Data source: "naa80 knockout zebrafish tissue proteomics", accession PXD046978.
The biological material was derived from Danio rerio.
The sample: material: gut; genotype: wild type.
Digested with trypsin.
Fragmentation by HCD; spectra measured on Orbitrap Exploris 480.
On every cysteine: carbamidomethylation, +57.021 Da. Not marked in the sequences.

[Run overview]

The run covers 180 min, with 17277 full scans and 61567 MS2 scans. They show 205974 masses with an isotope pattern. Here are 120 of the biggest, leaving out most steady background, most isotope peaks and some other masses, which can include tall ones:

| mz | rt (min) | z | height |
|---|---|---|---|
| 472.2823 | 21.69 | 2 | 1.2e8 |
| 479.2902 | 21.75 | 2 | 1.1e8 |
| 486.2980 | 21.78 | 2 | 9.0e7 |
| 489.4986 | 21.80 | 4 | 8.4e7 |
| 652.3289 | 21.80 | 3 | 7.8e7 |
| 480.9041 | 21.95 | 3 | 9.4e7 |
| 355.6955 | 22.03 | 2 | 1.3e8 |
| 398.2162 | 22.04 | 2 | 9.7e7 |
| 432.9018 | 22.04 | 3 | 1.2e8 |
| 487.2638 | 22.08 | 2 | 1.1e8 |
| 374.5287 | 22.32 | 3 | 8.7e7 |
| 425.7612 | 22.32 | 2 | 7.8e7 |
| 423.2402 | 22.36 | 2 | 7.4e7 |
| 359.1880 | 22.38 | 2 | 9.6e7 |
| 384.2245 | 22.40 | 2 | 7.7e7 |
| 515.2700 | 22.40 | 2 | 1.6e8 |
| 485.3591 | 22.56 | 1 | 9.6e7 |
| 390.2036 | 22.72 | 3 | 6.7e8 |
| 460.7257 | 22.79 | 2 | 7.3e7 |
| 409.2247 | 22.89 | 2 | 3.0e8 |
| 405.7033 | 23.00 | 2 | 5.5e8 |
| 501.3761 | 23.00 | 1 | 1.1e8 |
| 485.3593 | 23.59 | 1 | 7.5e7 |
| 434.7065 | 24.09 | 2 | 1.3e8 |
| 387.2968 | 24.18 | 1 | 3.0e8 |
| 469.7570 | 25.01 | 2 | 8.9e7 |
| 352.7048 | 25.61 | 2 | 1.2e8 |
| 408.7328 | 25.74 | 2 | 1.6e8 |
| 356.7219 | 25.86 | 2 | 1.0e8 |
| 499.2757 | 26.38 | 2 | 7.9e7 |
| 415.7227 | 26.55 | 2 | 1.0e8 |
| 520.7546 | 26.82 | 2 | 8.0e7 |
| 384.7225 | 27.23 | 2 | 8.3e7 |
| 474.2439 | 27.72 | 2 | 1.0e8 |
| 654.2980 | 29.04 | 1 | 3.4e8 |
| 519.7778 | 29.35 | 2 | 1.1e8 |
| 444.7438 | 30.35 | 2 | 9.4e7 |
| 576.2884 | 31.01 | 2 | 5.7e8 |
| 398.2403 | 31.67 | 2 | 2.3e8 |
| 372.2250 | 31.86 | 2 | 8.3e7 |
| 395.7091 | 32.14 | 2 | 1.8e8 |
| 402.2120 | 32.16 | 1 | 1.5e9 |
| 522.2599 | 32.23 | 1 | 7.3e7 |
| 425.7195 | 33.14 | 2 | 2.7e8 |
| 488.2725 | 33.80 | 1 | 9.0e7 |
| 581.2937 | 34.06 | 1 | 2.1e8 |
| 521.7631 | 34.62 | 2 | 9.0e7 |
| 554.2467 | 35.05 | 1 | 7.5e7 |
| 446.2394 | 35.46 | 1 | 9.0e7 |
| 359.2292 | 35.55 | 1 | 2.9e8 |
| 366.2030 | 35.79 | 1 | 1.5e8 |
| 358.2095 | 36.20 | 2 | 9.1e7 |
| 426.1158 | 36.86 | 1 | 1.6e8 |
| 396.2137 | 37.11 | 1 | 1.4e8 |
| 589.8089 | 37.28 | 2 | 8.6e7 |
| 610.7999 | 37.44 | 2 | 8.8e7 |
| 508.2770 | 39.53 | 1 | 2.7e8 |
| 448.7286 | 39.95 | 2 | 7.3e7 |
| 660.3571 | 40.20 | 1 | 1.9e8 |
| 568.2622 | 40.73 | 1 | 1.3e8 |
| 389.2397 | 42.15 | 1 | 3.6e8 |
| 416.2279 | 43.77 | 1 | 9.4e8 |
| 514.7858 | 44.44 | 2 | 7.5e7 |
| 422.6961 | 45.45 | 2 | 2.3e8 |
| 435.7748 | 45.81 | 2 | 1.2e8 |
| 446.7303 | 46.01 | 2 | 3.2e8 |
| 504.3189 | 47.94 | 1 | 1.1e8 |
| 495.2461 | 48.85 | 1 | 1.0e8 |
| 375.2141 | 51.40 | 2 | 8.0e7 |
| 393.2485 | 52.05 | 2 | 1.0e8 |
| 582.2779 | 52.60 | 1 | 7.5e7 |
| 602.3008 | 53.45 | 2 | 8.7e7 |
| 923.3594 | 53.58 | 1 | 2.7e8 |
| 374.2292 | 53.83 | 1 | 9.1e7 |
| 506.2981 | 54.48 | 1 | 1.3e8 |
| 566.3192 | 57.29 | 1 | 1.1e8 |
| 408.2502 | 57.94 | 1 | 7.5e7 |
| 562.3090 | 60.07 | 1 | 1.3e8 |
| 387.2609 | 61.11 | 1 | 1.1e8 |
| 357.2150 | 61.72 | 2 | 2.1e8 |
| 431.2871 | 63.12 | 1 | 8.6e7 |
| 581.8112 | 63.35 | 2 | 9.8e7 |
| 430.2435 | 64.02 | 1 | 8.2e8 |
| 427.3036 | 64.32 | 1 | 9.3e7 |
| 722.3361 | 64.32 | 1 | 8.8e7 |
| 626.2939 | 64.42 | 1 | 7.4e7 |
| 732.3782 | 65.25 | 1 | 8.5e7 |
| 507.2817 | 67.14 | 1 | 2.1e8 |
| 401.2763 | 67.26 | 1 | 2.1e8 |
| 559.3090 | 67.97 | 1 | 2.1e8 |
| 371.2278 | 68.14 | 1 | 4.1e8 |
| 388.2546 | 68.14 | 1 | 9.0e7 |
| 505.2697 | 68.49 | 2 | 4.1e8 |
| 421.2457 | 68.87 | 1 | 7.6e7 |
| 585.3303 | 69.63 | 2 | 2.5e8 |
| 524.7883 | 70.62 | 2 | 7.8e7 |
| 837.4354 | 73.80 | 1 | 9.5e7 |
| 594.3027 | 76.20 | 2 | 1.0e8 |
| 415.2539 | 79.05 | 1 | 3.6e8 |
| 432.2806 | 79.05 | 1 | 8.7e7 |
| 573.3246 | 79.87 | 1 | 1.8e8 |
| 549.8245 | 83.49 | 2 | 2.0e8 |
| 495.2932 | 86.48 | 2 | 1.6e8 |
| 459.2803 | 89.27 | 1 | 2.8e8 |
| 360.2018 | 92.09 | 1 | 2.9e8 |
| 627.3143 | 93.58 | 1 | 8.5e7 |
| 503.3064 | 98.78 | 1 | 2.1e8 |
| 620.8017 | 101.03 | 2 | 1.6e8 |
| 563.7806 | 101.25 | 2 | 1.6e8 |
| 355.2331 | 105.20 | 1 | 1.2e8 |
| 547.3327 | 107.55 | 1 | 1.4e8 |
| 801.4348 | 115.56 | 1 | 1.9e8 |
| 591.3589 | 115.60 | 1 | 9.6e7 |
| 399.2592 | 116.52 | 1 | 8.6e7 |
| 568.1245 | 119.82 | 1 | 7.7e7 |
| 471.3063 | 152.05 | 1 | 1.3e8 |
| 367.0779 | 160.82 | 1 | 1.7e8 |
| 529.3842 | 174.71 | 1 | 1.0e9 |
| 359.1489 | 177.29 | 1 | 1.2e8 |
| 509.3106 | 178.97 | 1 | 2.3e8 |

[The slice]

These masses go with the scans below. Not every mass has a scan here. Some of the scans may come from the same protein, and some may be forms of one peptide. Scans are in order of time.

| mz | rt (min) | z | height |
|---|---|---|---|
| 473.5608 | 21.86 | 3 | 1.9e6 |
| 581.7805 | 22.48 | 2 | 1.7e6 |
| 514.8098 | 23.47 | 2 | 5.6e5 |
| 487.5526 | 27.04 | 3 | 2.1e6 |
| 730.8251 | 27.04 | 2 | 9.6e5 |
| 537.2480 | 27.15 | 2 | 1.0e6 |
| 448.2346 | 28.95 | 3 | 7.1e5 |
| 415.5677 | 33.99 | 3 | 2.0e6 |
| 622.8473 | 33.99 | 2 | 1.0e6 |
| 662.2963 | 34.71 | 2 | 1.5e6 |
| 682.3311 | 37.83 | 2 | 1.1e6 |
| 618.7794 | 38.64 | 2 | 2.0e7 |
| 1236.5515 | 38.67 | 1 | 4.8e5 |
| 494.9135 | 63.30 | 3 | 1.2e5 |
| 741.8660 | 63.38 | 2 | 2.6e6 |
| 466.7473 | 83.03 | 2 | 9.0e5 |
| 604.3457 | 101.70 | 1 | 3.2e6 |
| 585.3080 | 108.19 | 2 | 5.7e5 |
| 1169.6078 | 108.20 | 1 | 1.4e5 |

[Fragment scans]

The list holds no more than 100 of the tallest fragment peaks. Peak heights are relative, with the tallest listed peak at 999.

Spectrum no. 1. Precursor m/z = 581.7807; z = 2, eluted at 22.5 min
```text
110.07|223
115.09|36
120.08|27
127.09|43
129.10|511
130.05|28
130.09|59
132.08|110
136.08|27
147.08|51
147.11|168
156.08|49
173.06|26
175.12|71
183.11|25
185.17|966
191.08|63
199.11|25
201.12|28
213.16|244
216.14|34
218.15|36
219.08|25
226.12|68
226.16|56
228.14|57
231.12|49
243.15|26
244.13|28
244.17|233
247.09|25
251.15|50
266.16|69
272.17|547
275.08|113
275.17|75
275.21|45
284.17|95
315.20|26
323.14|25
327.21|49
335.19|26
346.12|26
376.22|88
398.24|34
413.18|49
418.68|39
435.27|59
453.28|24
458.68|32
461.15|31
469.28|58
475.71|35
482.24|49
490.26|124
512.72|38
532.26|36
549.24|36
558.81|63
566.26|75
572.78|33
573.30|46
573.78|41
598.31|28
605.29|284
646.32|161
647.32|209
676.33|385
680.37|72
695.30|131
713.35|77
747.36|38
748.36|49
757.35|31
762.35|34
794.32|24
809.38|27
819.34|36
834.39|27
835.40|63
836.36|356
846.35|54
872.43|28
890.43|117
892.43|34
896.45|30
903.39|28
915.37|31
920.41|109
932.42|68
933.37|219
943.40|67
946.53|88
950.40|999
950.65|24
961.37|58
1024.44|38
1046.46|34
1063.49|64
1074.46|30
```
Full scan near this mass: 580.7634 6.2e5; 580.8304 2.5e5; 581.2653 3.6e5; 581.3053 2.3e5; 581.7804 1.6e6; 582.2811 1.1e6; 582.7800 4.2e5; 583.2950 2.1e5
Hits:
1) VINCADNTGAK, probability 99%
Source protein: Large ribosomal subunit protein uL14 (rpl23, Q6PC14)
Labelled peaks: y1 +K 147.11 | y2 +A 218.15 | y3 +G 275.17 | y4 +T 376.22 | y5 +N 490.26 | y6 +D 605.29 | y7 +A 676.33 | y8 +C 836.36 | y8++ 418.68 | y9 +N 950.40 | y9++ 475.71 | y10 +I 1063.49 | b2 +VI 213.16 | b3 +N 327.21 | y1-H2O 129.10 | y1-NH3 130.09 | y2-NH3 201.12 | y8-NH3 819.34 | y9-NH3 933.37 | y10-NH3 1046.46 | a2 185.17 | int. IN 228.14 | int. NC-CO 247.09 | int. NC 275.08 | int. NCA 346.12 | int. NCAD 461.15

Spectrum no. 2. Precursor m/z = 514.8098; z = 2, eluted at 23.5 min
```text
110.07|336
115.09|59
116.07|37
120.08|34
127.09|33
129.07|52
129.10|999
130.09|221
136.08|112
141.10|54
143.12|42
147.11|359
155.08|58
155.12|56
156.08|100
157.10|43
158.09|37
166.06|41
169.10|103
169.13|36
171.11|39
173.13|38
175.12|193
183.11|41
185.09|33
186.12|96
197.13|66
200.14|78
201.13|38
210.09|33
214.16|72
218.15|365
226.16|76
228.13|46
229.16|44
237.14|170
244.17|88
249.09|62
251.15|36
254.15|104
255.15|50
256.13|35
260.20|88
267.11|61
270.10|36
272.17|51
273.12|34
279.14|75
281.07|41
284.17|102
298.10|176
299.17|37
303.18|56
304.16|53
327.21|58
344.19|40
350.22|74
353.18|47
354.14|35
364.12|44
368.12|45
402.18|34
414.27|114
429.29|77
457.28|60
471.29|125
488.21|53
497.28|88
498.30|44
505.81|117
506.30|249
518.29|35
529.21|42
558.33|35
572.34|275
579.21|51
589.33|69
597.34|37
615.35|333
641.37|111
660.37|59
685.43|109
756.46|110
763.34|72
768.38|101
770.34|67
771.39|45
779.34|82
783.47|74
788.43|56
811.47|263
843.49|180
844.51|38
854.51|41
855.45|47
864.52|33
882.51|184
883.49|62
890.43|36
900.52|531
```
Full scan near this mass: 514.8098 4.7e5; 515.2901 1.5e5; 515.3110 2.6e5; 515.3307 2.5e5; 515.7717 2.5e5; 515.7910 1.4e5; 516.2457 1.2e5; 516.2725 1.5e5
Hits:
1) KGSAITGPVAK, probability 99%
Source protein: Large ribosomal subunit protein uL14 (rpl23, Q6PC14)
Labelled peaks: y1 +K 147.11 | y2 +A 218.15 | y4 +PV 414.27 | y5 +G 471.29 | y6 +T 572.34 | y7 +I 685.43 | y8 +A 756.46 | y9 +S 843.49 | y10 +G 900.52 | b2 +KG 186.12 | b4 +SA 344.19 | b5 +I 457.28 | b6 +T 558.33 | b7 +G 615.35 | b9 +PV 811.47 | b10 +A 882.51 | y1-H2O 129.10 | y1-NH3 130.09 | y2-H2O 200.14 | y2-NH3 201.13 | y10-NH3 883.49 | b2-NH3 169.10 | b3-H2O 255.15 | b3-NH3 256.13 | b7-H2O 597.34 | b7-H2O++ 299.17 | a5 429.29 | a9 783.47 | a10 854.51 | precursor-H2O++ 505.81 | precursor-NH3++ 506.30 | int. GP-CO 127.09 | int. VA-CO 143.12 | int. GP 155.08 | int. PV-CO 169.13 | int. VA 171.11 | int. PV 197.13 | int. GPV 254.15

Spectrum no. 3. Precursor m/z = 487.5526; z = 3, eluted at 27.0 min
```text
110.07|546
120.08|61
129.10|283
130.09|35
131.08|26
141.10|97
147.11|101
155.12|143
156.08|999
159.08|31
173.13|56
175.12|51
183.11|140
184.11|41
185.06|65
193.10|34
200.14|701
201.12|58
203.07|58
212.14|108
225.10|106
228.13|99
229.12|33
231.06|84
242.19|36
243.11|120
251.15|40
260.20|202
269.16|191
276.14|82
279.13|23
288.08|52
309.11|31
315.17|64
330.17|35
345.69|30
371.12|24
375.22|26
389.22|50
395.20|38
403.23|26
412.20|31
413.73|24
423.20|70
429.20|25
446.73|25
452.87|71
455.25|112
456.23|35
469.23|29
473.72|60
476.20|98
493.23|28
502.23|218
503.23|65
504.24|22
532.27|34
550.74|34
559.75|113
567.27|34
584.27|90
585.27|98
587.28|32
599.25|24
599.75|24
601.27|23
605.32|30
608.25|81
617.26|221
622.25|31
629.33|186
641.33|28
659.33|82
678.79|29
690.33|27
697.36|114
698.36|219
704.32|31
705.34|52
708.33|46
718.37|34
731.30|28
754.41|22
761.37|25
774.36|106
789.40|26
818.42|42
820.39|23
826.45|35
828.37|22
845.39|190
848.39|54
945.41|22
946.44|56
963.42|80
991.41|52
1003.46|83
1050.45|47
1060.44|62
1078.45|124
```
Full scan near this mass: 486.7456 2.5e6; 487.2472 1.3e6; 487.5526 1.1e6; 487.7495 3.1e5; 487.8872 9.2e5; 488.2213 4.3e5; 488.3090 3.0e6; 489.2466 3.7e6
Hits:
1) NIDDGTADRPYSH, probability 99%
Source protein: Large ribosomal subunit protein eL27 (rpl27, Q7ZV82)
Labelled peaks: y1 +H 156.08 | y2 +S 243.11 | y4 +PY 503.23 | y5 +R 659.33 | y5++ 330.17 | y6 +D 774.36 | y7 +A 845.39 | y7++ 423.20 | y8 +T 946.44 | y8++ 473.72 | y9 +G 1003.46 | y9++ 502.23 | y10++ +D 559.75 | y11++ +D 617.26 | b2 +NI 228.13 | y2-H2O 225.10 | y7-NH3 828.37 | y9-H2O++ 493.23 | y10-H2O++ 550.74 | y11-H2O++ 608.25 | b11-NH3++ 601.27 | a2 200.14 | a3 315.17 | int. GT-CO 131.08 | int. GT 159.08 | int. ID-CO 201.12 | int. DD-CO 203.07 | int. ID 229.12 | int. DD 231.06 | int. DDG 288.08 | H immonium 110.07

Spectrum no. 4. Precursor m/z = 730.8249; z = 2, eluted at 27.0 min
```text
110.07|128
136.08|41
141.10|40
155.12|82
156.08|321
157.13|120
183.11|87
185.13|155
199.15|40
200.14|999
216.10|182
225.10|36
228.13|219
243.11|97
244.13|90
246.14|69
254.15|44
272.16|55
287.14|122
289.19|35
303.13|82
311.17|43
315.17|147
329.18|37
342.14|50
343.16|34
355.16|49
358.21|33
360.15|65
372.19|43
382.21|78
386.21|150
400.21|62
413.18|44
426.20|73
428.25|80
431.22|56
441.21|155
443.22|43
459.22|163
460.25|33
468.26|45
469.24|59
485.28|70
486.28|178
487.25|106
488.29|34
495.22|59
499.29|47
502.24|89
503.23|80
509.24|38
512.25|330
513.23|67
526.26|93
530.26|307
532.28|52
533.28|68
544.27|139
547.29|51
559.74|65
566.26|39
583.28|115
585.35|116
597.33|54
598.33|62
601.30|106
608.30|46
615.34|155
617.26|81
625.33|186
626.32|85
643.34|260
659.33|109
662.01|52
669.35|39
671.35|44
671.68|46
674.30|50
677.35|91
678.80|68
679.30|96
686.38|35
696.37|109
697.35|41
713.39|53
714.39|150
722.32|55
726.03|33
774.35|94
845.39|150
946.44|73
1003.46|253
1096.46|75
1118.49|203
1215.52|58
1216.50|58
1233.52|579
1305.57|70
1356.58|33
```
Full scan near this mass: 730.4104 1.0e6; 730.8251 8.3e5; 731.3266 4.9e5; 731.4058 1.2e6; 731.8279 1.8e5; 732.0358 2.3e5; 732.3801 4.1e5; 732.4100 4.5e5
Same neutral mass as scan 3, at another charge and at about the same time. Recurring here: scan 3's y5, y6, y7, y8, y9, y9++, y10++ and y11++.
Hits:
1) NIDDGTADRPYSH, probability 99%
Source protein: Large ribosomal subunit protein eL27 (rpl27, Q7ZV82)
Labelled peaks: y1 +H 156.08 | y2 +S 243.11 | y4 +PY 503.23 | y5 +R 659.33 | y6 +D 774.35 | y7 +A 845.39 | y8 +T 946.44 | y9 +G 1003.46 | y9++ 502.24 | y10 +D 1118.49 | y10++ 559.74 | y11 +D 1233.52 | y11++ 617.26 | b2 +NI 228.13 | b3 +D 343.16 | b12 1305.57 | y2-H2O 225.10 | a2 200.14 | a3 315.17 | H immonium 110.07 | Y immonium 136.08

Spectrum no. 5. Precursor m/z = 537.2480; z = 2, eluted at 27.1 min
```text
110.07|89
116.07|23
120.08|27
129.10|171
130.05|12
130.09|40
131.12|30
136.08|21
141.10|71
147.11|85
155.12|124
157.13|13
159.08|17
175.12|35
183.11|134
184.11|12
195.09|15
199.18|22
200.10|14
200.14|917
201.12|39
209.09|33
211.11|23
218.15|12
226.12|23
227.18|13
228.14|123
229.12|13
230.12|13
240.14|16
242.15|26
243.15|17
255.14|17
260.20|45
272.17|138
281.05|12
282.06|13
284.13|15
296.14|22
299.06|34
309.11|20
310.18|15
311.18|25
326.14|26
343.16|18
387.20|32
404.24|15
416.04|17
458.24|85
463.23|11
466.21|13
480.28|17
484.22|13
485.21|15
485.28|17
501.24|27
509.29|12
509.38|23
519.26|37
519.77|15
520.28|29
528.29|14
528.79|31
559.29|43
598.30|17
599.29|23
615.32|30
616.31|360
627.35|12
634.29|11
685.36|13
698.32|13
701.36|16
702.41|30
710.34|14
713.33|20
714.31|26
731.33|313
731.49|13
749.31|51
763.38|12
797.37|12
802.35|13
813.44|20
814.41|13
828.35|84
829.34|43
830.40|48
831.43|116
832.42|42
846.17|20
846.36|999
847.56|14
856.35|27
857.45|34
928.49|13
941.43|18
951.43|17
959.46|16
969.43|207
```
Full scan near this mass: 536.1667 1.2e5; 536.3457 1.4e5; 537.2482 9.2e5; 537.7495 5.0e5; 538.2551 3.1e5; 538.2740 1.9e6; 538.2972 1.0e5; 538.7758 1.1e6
Relative to scan 4, the neutral mass is about 387.15 Da lighter. The peaks in common include that scan's b2 and b3. Shifted by that mass: that scan's y4 to 116.07 (y1 here), y5 to 272.17 (y2 here), y6 to 387.20 (y3 here), y7 to 458.24 (y4 here), y8 to 559.29 (y5 here).
Hits:
1) NIDDGTADRP, probability 99%
Source protein: Large ribosomal subunit protein eL27 (rpl27, Q7ZV82)
Labelled peaks: y1 +P 116.07 | y2 +R 272.17 | y3 +D 387.20 | y4 +A 458.24 | y5 +T 559.29 | y6 +G 616.31 | y7 +D 731.33 | y8 +D 846.36 | y9 +I 959.46 | b2 +NI 228.14 | b3 +D 343.16 | y2-NH3 255.14 | y6-H2O 598.30 | y6-NH3 599.29 | y7-H2O 713.33 | y7-NH3 714.31 | y8-H2O 828.35 | y8-NH3 829.34 | y9-H2O 941.43 | b2-NH3 211.11 | a2 200.14 | int. GT 159.08 | int. ID-CO 201.12 | int. ID 229.12

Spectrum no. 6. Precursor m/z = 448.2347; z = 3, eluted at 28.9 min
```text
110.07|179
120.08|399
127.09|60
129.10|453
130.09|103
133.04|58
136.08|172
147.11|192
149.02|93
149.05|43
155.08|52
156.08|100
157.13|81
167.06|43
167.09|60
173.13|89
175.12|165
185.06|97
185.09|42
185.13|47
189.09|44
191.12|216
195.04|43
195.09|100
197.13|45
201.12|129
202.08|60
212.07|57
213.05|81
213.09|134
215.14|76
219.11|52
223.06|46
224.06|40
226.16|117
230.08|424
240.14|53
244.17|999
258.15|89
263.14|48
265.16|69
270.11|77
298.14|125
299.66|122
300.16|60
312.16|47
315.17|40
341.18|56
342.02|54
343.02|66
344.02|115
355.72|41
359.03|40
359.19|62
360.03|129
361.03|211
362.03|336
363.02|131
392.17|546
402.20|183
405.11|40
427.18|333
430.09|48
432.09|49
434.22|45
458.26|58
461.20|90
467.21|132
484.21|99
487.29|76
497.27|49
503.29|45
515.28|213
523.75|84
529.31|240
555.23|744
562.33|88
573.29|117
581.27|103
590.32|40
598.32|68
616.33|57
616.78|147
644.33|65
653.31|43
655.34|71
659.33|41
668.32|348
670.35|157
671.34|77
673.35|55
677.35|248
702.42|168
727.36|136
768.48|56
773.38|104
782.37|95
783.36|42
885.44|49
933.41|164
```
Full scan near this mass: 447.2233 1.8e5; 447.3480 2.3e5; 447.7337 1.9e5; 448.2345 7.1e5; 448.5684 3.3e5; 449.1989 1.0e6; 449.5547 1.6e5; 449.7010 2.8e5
Hits:
1) KESGLTGPDVDPK, probability 99%
Source protein: Peroxisomal bifunctional enzyme (ehhadh, Q6NYL3)
Labelled peaks: y1 +K 147.11 | y2 +P 244.17 | y3 +D 359.19 | y4 +V 458.26 | y5 +D 573.29 | y6 +P 670.35 | y7 +G 727.36 | b2 +KE 258.15 | b4 +SG 402.20 | b5 +L 515.28 | b6 +T 616.33 | b7 +G 673.35 | b9 +PD 885.44 | y1-H2O 129.10 | y1-NH3 130.09 | y2-H2O 226.16 | y3-H2O 341.18 | y6-NH3 653.31 | b2-H2O 240.14 | b5-H2O 497.27 | b6-H2O 598.32 | b6-H2O++ 299.66 | b6-NH3++ 300.16 | b7-H2O 655.34 | b9-H2O++ 434.22 | a5 487.29 | int. GPD 270.11 | int. PDV 312.16 | int. PDVD 427.18

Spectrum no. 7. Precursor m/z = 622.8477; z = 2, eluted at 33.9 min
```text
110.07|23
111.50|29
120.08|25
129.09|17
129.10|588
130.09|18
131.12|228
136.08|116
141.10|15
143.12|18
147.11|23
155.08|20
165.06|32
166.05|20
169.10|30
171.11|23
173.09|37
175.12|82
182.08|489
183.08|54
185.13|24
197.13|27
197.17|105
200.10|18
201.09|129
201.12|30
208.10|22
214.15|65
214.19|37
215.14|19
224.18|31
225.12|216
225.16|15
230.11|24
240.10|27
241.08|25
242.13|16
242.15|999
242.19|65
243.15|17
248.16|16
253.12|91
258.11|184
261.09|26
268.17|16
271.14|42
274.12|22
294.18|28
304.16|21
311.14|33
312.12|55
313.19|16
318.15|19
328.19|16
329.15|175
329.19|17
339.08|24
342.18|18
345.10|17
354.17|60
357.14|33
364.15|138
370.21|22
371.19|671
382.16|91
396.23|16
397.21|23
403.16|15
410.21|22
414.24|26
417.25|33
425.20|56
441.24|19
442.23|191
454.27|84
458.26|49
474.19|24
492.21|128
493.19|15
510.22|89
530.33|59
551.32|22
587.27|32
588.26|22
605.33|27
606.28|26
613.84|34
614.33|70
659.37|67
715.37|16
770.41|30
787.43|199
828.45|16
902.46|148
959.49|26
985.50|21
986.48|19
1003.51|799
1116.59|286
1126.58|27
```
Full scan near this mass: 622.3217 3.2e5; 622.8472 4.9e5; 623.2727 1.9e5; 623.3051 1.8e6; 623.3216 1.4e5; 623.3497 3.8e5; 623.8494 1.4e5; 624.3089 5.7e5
Hits:
1) KITDQEIIER, probability 99%
Source protein: Peroxisomal bifunctional enzyme (ehhadh, Q6NYL3)
Labelled peaks: y1 +R 175.12 | y2 +E 304.16 | y3 +I 417.25 | y4 +I 530.33 | y5 +E 659.37 | y6 +Q 787.43 | y7 +D 902.46 | y8 +T 1003.51 | y9 +I 1116.59 | b2 +KI 242.19 | b4 +TD 458.26 | b6 +QE 715.37 | b7 +I 828.45 | y6-NH3 770.41 | y8-H2O 985.50 | y8-NH3 986.48 | b2-H2O 224.18 | b2-NH3 225.16 | a2 214.19 | precursor-H2O++ 613.84 | precursor-NH3++ 614.33 | int. QEI 371.19

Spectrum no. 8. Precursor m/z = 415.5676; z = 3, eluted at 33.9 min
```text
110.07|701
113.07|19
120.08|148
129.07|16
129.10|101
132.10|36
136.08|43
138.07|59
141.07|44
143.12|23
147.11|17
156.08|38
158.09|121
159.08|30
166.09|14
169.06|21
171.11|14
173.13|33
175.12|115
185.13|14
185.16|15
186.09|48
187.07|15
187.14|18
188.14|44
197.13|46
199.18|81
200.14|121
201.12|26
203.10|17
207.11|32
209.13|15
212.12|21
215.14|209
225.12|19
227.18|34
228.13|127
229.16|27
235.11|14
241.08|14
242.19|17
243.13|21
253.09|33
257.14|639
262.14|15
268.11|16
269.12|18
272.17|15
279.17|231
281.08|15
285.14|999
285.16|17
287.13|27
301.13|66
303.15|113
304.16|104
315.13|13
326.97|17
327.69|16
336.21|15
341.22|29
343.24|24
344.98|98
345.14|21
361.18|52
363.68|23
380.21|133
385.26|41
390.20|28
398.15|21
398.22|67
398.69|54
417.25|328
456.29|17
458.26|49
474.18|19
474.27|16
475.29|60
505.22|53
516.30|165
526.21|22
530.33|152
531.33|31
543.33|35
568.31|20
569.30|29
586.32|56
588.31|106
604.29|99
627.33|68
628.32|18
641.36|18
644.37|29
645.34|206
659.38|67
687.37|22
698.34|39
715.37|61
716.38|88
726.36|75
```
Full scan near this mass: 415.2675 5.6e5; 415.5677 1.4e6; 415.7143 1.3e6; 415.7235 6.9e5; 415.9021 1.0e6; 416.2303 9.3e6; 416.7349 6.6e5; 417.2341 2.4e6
The same neutral mass as scan 7, in a different charge state and at about the same time. The peaks in common include that scan's b2, b4, b6, y1, y2, y3, y4 and y5.
Hits:
1) KITDQEIIER, probability 99%
Source protein: Peroxisomal bifunctional enzyme (ehhadh, Q6NYL3)
Labelled peaks: y1 +R 175.12 | y2 +E 304.16 | y3 +I 417.25 | y3++ 209.13 | y4 +I 530.33 | y5 +E 659.38 | b2 +KI 242.19 | b3 +T 343.24 | b4 +D 458.26 | b5 +Q 586.32 | b6 +E 715.37 | y1-NH3 158.09 | y2-NH3 287.13 | y5-H2O 641.36 | b5-H2O 568.31 | b5-NH3 569.30 | b6-NH3 698.34 | a6 687.37

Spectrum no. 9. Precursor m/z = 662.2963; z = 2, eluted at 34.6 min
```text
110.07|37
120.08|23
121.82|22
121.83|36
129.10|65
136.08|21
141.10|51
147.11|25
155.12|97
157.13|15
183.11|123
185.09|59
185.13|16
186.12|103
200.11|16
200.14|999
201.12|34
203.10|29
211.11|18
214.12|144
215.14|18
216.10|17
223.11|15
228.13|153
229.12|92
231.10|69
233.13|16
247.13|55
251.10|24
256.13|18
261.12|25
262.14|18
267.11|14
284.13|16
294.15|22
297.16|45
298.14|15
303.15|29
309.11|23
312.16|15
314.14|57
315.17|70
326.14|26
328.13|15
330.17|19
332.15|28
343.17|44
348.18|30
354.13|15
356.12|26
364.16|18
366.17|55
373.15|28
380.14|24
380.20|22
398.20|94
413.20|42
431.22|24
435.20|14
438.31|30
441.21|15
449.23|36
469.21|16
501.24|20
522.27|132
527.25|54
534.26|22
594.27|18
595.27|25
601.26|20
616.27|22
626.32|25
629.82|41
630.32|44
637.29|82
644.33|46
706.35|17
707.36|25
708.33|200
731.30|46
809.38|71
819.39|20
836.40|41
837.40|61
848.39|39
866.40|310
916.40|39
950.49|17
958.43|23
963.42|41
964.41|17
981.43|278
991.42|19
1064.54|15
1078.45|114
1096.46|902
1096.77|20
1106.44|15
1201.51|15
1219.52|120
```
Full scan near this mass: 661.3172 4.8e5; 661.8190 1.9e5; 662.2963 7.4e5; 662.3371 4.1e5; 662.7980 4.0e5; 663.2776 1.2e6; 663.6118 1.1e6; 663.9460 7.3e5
Relative to scan 4, the neutral mass is about 137.06 Da lighter. The peaks in common include that scan's b2 and b3. Moved by the same mass: scan 4's y4 to 366.17 (y3 here), y5 to 522.27 (y4 here), y6 to 637.29 (y5 here), y7 to 708.33 (y6 here), y8 to 809.38 (y7 here).
Hits:
1) NIDDGTADRPYS, probability 99%
Source protein: Large ribosomal subunit protein eL27 (rpl27, Q7ZV82)
Labelled peaks: y3 +PYS 366.17 | y4 +R 522.27 | y5 +D 637.29 | y6 +A 708.33 | y7 +T 809.38 | y8 +G 866.40 | y9 +D 981.43 | y10 +D 1096.46 | b2 +NI 228.13 | b3 +D 343.17 | b9 958.43 | y2-H2O 251.10 | y8-H2O 848.39 | y9-H2O 963.42 | y9-NH3 964.41 | y10-H2O 1078.45 | b2-NH3 211.11 | b3-NH3 326.14 | b11-NH3 1201.51 | b11-NH3++ 601.26 | a2 200.14 | a3 315.17 | int. ID-CO 201.12 | int. ID 229.12 | int. PY-CO 233.13 | int. PY 261.12 | Y immonium 136.08

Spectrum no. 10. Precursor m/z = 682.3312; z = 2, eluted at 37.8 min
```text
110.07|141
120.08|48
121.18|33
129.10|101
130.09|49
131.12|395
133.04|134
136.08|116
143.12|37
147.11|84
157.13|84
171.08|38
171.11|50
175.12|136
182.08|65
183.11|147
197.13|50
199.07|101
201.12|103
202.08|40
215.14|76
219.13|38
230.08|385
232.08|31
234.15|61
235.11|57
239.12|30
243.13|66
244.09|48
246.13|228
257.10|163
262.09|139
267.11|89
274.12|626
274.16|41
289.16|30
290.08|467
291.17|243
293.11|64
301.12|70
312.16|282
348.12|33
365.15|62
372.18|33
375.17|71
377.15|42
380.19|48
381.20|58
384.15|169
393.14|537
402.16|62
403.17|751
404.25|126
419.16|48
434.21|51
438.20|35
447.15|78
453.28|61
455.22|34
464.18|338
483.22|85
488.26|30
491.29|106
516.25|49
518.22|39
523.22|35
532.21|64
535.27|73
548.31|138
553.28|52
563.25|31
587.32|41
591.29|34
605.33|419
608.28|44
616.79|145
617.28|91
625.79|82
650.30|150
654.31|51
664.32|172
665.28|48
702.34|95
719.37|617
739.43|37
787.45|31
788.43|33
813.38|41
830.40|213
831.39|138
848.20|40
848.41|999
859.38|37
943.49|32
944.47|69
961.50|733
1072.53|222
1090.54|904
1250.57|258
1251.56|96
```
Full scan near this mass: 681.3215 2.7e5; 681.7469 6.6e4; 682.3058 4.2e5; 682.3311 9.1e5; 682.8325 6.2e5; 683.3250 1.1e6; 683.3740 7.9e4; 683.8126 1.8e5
Hits:
1) ICEIENGGSLGSK, probability 99%
Source protein: Pyruvate kinase PKM isoform X1 (pkma, A0AC58HSQ6)
Labelled peaks: y1 +K 147.11 | y2 +S 234.15 | y3 +G 291.17 | y4 +L 404.25 | y5 +S 491.29 | y6 +G 548.31 | y7 +G 605.33 | y8 +N 719.37 | y9 +E 848.41 | y10 +I 961.50 | y11 +E 1090.54 | y12 +C 1250.57 | y12++ 625.79 | b2 +IC 274.12 | b3 +E 403.17 | b4 +I 516.25 | y1-H2O 129.10 | y1-NH3 130.09 | y7-H2O 587.32 | y8-NH3 702.34 | y9-H2O 830.40 | y9-NH3 831.39 | y10-H2O 943.49 | y10-NH3 944.47 | y11-H2O 1072.53 | y12-H2O++ 616.79 | y12-NH3++ 617.28 | a2 246.13 | a3 375.17 | a4 488.26 | int. LG-CO 143.12 | int. LG 171.11 | int. SL-H2O 183.11 | int. SL 201.12 | int. GGS 202.08 | int. EI-CO 215.14 | int. EI 243.13 | int. EN 244.09 | int. CE-CO 262.09 | int. CE 290.08 | int. ENG 301.12 | int. EIE 372.18 | int. CEIE 532.21 | C(cam) immonium 133.04

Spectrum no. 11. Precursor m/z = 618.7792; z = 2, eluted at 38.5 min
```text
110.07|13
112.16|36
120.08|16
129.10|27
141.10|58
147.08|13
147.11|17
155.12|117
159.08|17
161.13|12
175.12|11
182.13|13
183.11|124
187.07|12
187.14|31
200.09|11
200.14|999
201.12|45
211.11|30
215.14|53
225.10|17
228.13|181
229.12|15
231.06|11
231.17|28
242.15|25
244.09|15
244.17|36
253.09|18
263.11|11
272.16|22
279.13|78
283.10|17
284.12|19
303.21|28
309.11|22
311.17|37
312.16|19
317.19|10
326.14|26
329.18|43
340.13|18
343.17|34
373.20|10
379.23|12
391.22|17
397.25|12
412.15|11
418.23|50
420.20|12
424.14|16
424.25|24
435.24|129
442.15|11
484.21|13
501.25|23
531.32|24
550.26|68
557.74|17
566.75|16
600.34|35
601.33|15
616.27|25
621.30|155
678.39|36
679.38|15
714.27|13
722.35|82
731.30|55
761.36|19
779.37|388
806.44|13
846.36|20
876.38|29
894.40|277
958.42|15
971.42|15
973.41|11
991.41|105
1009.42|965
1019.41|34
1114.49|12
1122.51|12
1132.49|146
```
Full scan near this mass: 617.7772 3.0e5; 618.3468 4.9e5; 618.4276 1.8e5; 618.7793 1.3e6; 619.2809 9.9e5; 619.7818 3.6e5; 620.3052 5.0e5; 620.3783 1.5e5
Relative to scan 9, this peptide measures about 87.03 Da lighter. The peaks in common include that scan's b2, b3 and b9. Moved by the same mass: that scan's y3 to 279.13 (y2 here), y4 to 435.24 (y3 here), y5 to 550.26 (y4 here), y6 to 621.30 (y5 here), y7 to 722.35 (y6 here).
Hits:
1) NIDDGTADRPY, probability 99%
Source protein: Large ribosomal subunit protein eL27 (rpl27, Q7ZV82)
Labelled peaks: y2 +PY 279.13 | y3 +R 435.24 | y4 +D 550.26 | y5 +A 621.30 | y6 +T 722.35 | y7 +G 779.37 | y8 +D 894.40 | y9 +D 1009.42 | y10 +I 1122.51 | b2 +NI 228.13 | b3 +D 343.17 | b9 958.42 | y7-H2O 761.36 | y8-H2O 876.38 | y9-H2O 991.41 | b2-NH3 211.11 | b3-NH3 326.14 | a2 200.14 | int. GT 159.08 | int. AD 187.07 | int. ID-CO 201.12 | int. ID 229.12 | int. DD 231.06

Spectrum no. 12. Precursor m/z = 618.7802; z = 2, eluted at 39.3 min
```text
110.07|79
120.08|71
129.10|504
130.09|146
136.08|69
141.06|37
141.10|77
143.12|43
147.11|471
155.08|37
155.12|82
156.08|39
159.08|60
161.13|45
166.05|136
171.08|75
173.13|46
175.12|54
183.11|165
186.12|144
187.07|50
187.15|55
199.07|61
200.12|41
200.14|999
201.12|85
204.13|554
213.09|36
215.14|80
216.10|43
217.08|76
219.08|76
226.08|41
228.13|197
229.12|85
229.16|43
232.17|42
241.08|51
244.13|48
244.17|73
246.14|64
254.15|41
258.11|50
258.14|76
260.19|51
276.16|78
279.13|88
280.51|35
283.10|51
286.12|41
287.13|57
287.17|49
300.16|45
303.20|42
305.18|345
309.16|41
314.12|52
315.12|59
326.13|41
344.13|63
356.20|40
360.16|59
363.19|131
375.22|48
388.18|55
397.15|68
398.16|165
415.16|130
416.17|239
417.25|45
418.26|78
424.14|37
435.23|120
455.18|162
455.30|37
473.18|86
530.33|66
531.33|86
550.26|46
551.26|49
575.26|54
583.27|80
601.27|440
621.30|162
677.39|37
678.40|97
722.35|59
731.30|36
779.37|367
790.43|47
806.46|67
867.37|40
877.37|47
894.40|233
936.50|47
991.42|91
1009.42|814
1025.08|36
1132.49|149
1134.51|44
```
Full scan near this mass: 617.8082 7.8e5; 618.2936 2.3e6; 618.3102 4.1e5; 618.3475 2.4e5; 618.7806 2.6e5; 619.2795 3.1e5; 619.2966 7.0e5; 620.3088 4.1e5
Same precursor as scan 11. Shared peaks include scan 11's y2, y3, y4, y5, y6, y7, y8 and y9.
Hits:
1) NIDDGTADRPY, probability 99%
Source protein: Large ribosomal subunit protein eL27 (rpl27, Q7ZV82)
Labelled peaks: y2 +PY 279.13 | y3 +R 435.23 | y4 +D 550.26 | y5 +A 621.30 | y6 +T 722.35 | y7 +G 779.37 | y8 +D 894.40 | y9 +D 1009.42 | b2 +NI 228.13 | y8-NH3 877.37 | a2 200.14 | Y immonium 136.08

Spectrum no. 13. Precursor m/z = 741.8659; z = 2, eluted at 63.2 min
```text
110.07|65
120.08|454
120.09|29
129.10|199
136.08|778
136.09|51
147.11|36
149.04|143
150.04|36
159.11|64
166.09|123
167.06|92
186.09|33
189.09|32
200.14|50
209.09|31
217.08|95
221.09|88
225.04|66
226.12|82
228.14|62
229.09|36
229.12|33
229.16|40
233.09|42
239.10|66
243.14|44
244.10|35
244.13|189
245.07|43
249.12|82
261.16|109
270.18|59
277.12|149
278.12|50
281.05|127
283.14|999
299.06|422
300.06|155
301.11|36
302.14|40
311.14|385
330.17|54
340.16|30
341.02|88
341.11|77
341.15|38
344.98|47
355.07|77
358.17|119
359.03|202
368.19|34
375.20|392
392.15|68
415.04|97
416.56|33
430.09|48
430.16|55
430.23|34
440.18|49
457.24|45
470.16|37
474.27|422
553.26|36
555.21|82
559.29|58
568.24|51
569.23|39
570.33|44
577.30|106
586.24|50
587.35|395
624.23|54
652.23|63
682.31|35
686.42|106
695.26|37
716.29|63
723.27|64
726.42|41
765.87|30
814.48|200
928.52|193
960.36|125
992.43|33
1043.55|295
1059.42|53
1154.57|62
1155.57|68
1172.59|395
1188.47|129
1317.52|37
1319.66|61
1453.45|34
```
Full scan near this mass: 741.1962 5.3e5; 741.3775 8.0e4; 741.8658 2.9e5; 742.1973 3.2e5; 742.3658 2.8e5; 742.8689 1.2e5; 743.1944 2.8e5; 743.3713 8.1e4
Hits:
1) YFEDNAGVIVNNK, probability 99%
Source protein: Large ribosomal subunit protein uL14 (rpl23, Q6PC14)
Labelled peaks: y1 +K 147.11 | y2 +N 261.16 | y3 +N 375.20 | y4 +V 474.27 | y5 +I 587.35 | y6 +V 686.42 | y8 +AG 814.48 | y9 +N 928.52 | y10 +D 1043.55 | y11 +E 1172.59 | y12 +F 1319.66 | b2 +YF 311.14 | b3 +E 440.18 | b4 +D 555.21 | y1-H2O 129.10 | y2-NH3 244.13 | y3-NH3 358.17 | y4-NH3 457.24 | y5-NH3 570.33 | y7-NH3 726.42 | y11-H2O 1154.57 | y11-NH3 1155.57 | b5-NH3 652.23 | b6-NH3 723.27 | b9-NH3 992.43 | a2 283.14 | int. NA 186.09 | int. AGV 228.14 | int. NN 229.09 | int. FE-CO 249.12 | int. GVI 270.18 | int. FE 277.12 | int. DNA 301.11 | int. FED 392.15 | int. EDNA 430.16 | F immonium 120.08 | Y immonium 136.08

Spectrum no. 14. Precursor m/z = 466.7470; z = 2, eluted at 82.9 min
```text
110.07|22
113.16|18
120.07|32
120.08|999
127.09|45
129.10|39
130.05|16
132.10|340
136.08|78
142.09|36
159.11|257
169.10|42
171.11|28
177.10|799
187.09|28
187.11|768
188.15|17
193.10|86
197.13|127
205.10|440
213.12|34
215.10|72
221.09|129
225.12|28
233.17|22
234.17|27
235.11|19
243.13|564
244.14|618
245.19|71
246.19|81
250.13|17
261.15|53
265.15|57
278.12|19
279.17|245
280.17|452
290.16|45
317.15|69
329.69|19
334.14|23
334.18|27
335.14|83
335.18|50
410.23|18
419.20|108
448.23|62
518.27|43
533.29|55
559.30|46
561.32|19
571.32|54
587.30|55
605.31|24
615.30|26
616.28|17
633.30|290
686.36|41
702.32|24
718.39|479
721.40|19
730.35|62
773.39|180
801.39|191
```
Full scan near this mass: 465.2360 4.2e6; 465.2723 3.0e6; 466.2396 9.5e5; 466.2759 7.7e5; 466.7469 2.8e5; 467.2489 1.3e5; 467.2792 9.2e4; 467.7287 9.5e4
Hits:
1) DVFRDPAL, probability 99%
Source protein: Large ribosomal subunit protein eL27 (rpl27, Q7ZV82)
Labelled peaks: y1 +L 132.10 | y5 571.32 | y6 +F 718.39 | b2 +DV 215.10 | b4 +FR 518.27 | b5 +D 633.30 | b5++ 317.15 | b6 +P 730.35 | b7 +A 801.39 | a2 187.11 | a7 773.39 | int. FRD 419.20 | F immonium 120.08

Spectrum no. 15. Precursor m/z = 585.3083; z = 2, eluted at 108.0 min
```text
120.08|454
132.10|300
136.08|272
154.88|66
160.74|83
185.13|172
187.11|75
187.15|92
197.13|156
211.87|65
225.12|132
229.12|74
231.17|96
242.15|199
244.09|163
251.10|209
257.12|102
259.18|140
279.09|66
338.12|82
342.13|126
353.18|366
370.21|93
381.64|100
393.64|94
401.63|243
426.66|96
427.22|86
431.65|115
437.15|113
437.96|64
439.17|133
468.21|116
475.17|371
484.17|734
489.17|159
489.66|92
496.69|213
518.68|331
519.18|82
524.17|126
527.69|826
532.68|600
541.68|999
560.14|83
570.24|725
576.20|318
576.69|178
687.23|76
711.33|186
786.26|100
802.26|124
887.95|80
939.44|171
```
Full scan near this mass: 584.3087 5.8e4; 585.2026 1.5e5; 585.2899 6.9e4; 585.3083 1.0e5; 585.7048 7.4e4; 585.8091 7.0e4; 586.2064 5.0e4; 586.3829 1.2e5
Hits:
1) IAGQPEDIDVI, probability 85%
2) none of these, probability 15%
Source protein: Peroxisomal bifunctional enzyme (ehhadh, Q6NYL3)
Labelled peaks: y1 +I 132.10 | y2 +V 231.17 | b2 +IA 185.13 | b3 +G 242.15 | b4 +Q 370.21 | b7 +PED 711.33 | b9 +ID 939.44 | b4-NH3 353.18

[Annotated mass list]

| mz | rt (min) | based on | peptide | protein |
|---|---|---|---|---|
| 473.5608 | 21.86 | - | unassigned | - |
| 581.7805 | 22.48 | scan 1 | VINCADNTGAK | rpl23 |
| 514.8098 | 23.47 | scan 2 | KGSAITGPVAK | rpl23 |
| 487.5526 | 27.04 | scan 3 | NIDDGTADRPYSH | rpl27 |
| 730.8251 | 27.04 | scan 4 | NIDDGTADRPYSH | rpl27 |
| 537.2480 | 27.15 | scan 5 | NIDDGTADRP | rpl27 |
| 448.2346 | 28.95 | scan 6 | KESGLTGPDVDPK | ehhadh |
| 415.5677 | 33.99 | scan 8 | KITDQEIIER | ehhadh |
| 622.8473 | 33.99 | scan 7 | KITDQEIIER | ehhadh |
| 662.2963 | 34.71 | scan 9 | NIDDGTADRPYS | rpl27 |
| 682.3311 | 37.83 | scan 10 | ICEIENGGSLGSK | pkma |
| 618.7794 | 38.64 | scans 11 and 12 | NIDDGTADRPY | rpl27 |
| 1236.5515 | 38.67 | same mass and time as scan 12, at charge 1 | NIDDGTADRPY | rpl27 |
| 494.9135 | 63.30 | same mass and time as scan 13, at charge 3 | YFEDNAGVIVNNK | rpl23 |
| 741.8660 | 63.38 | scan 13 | YFEDNAGVIVNNK | rpl23 |
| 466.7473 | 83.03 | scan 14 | DVFRDPAL | rpl27 |
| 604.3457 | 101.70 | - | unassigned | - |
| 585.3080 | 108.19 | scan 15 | IAGQPEDIDVI | ehhadh |
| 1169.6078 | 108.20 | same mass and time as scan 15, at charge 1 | IAGQPEDIDVI | ehhadh |

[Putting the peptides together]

- Scans 1, 2 and 13: 3 peptides of Large ribosomal subunit protein uL14 (rpl23, Q6PC14). These scans cover residues 25-35, 97-109 and 113-123 of its 140 residues.
- Scans 3, 4, 5, 9, 11, 12 and 14: 5 peptides of Large ribosomal subunit protein eL27 (rpl27, Q7ZV82). These scans cover residues 28-40 and 99-106 of its 136 residues.
- Scans 6, 7, 8 and 15: 3 peptides of Peroxisomal bifunctional enzyme (ehhadh, Q6NYL3). These scans cover residues 530-542, 608-617 and 634-644 of its 718 residues.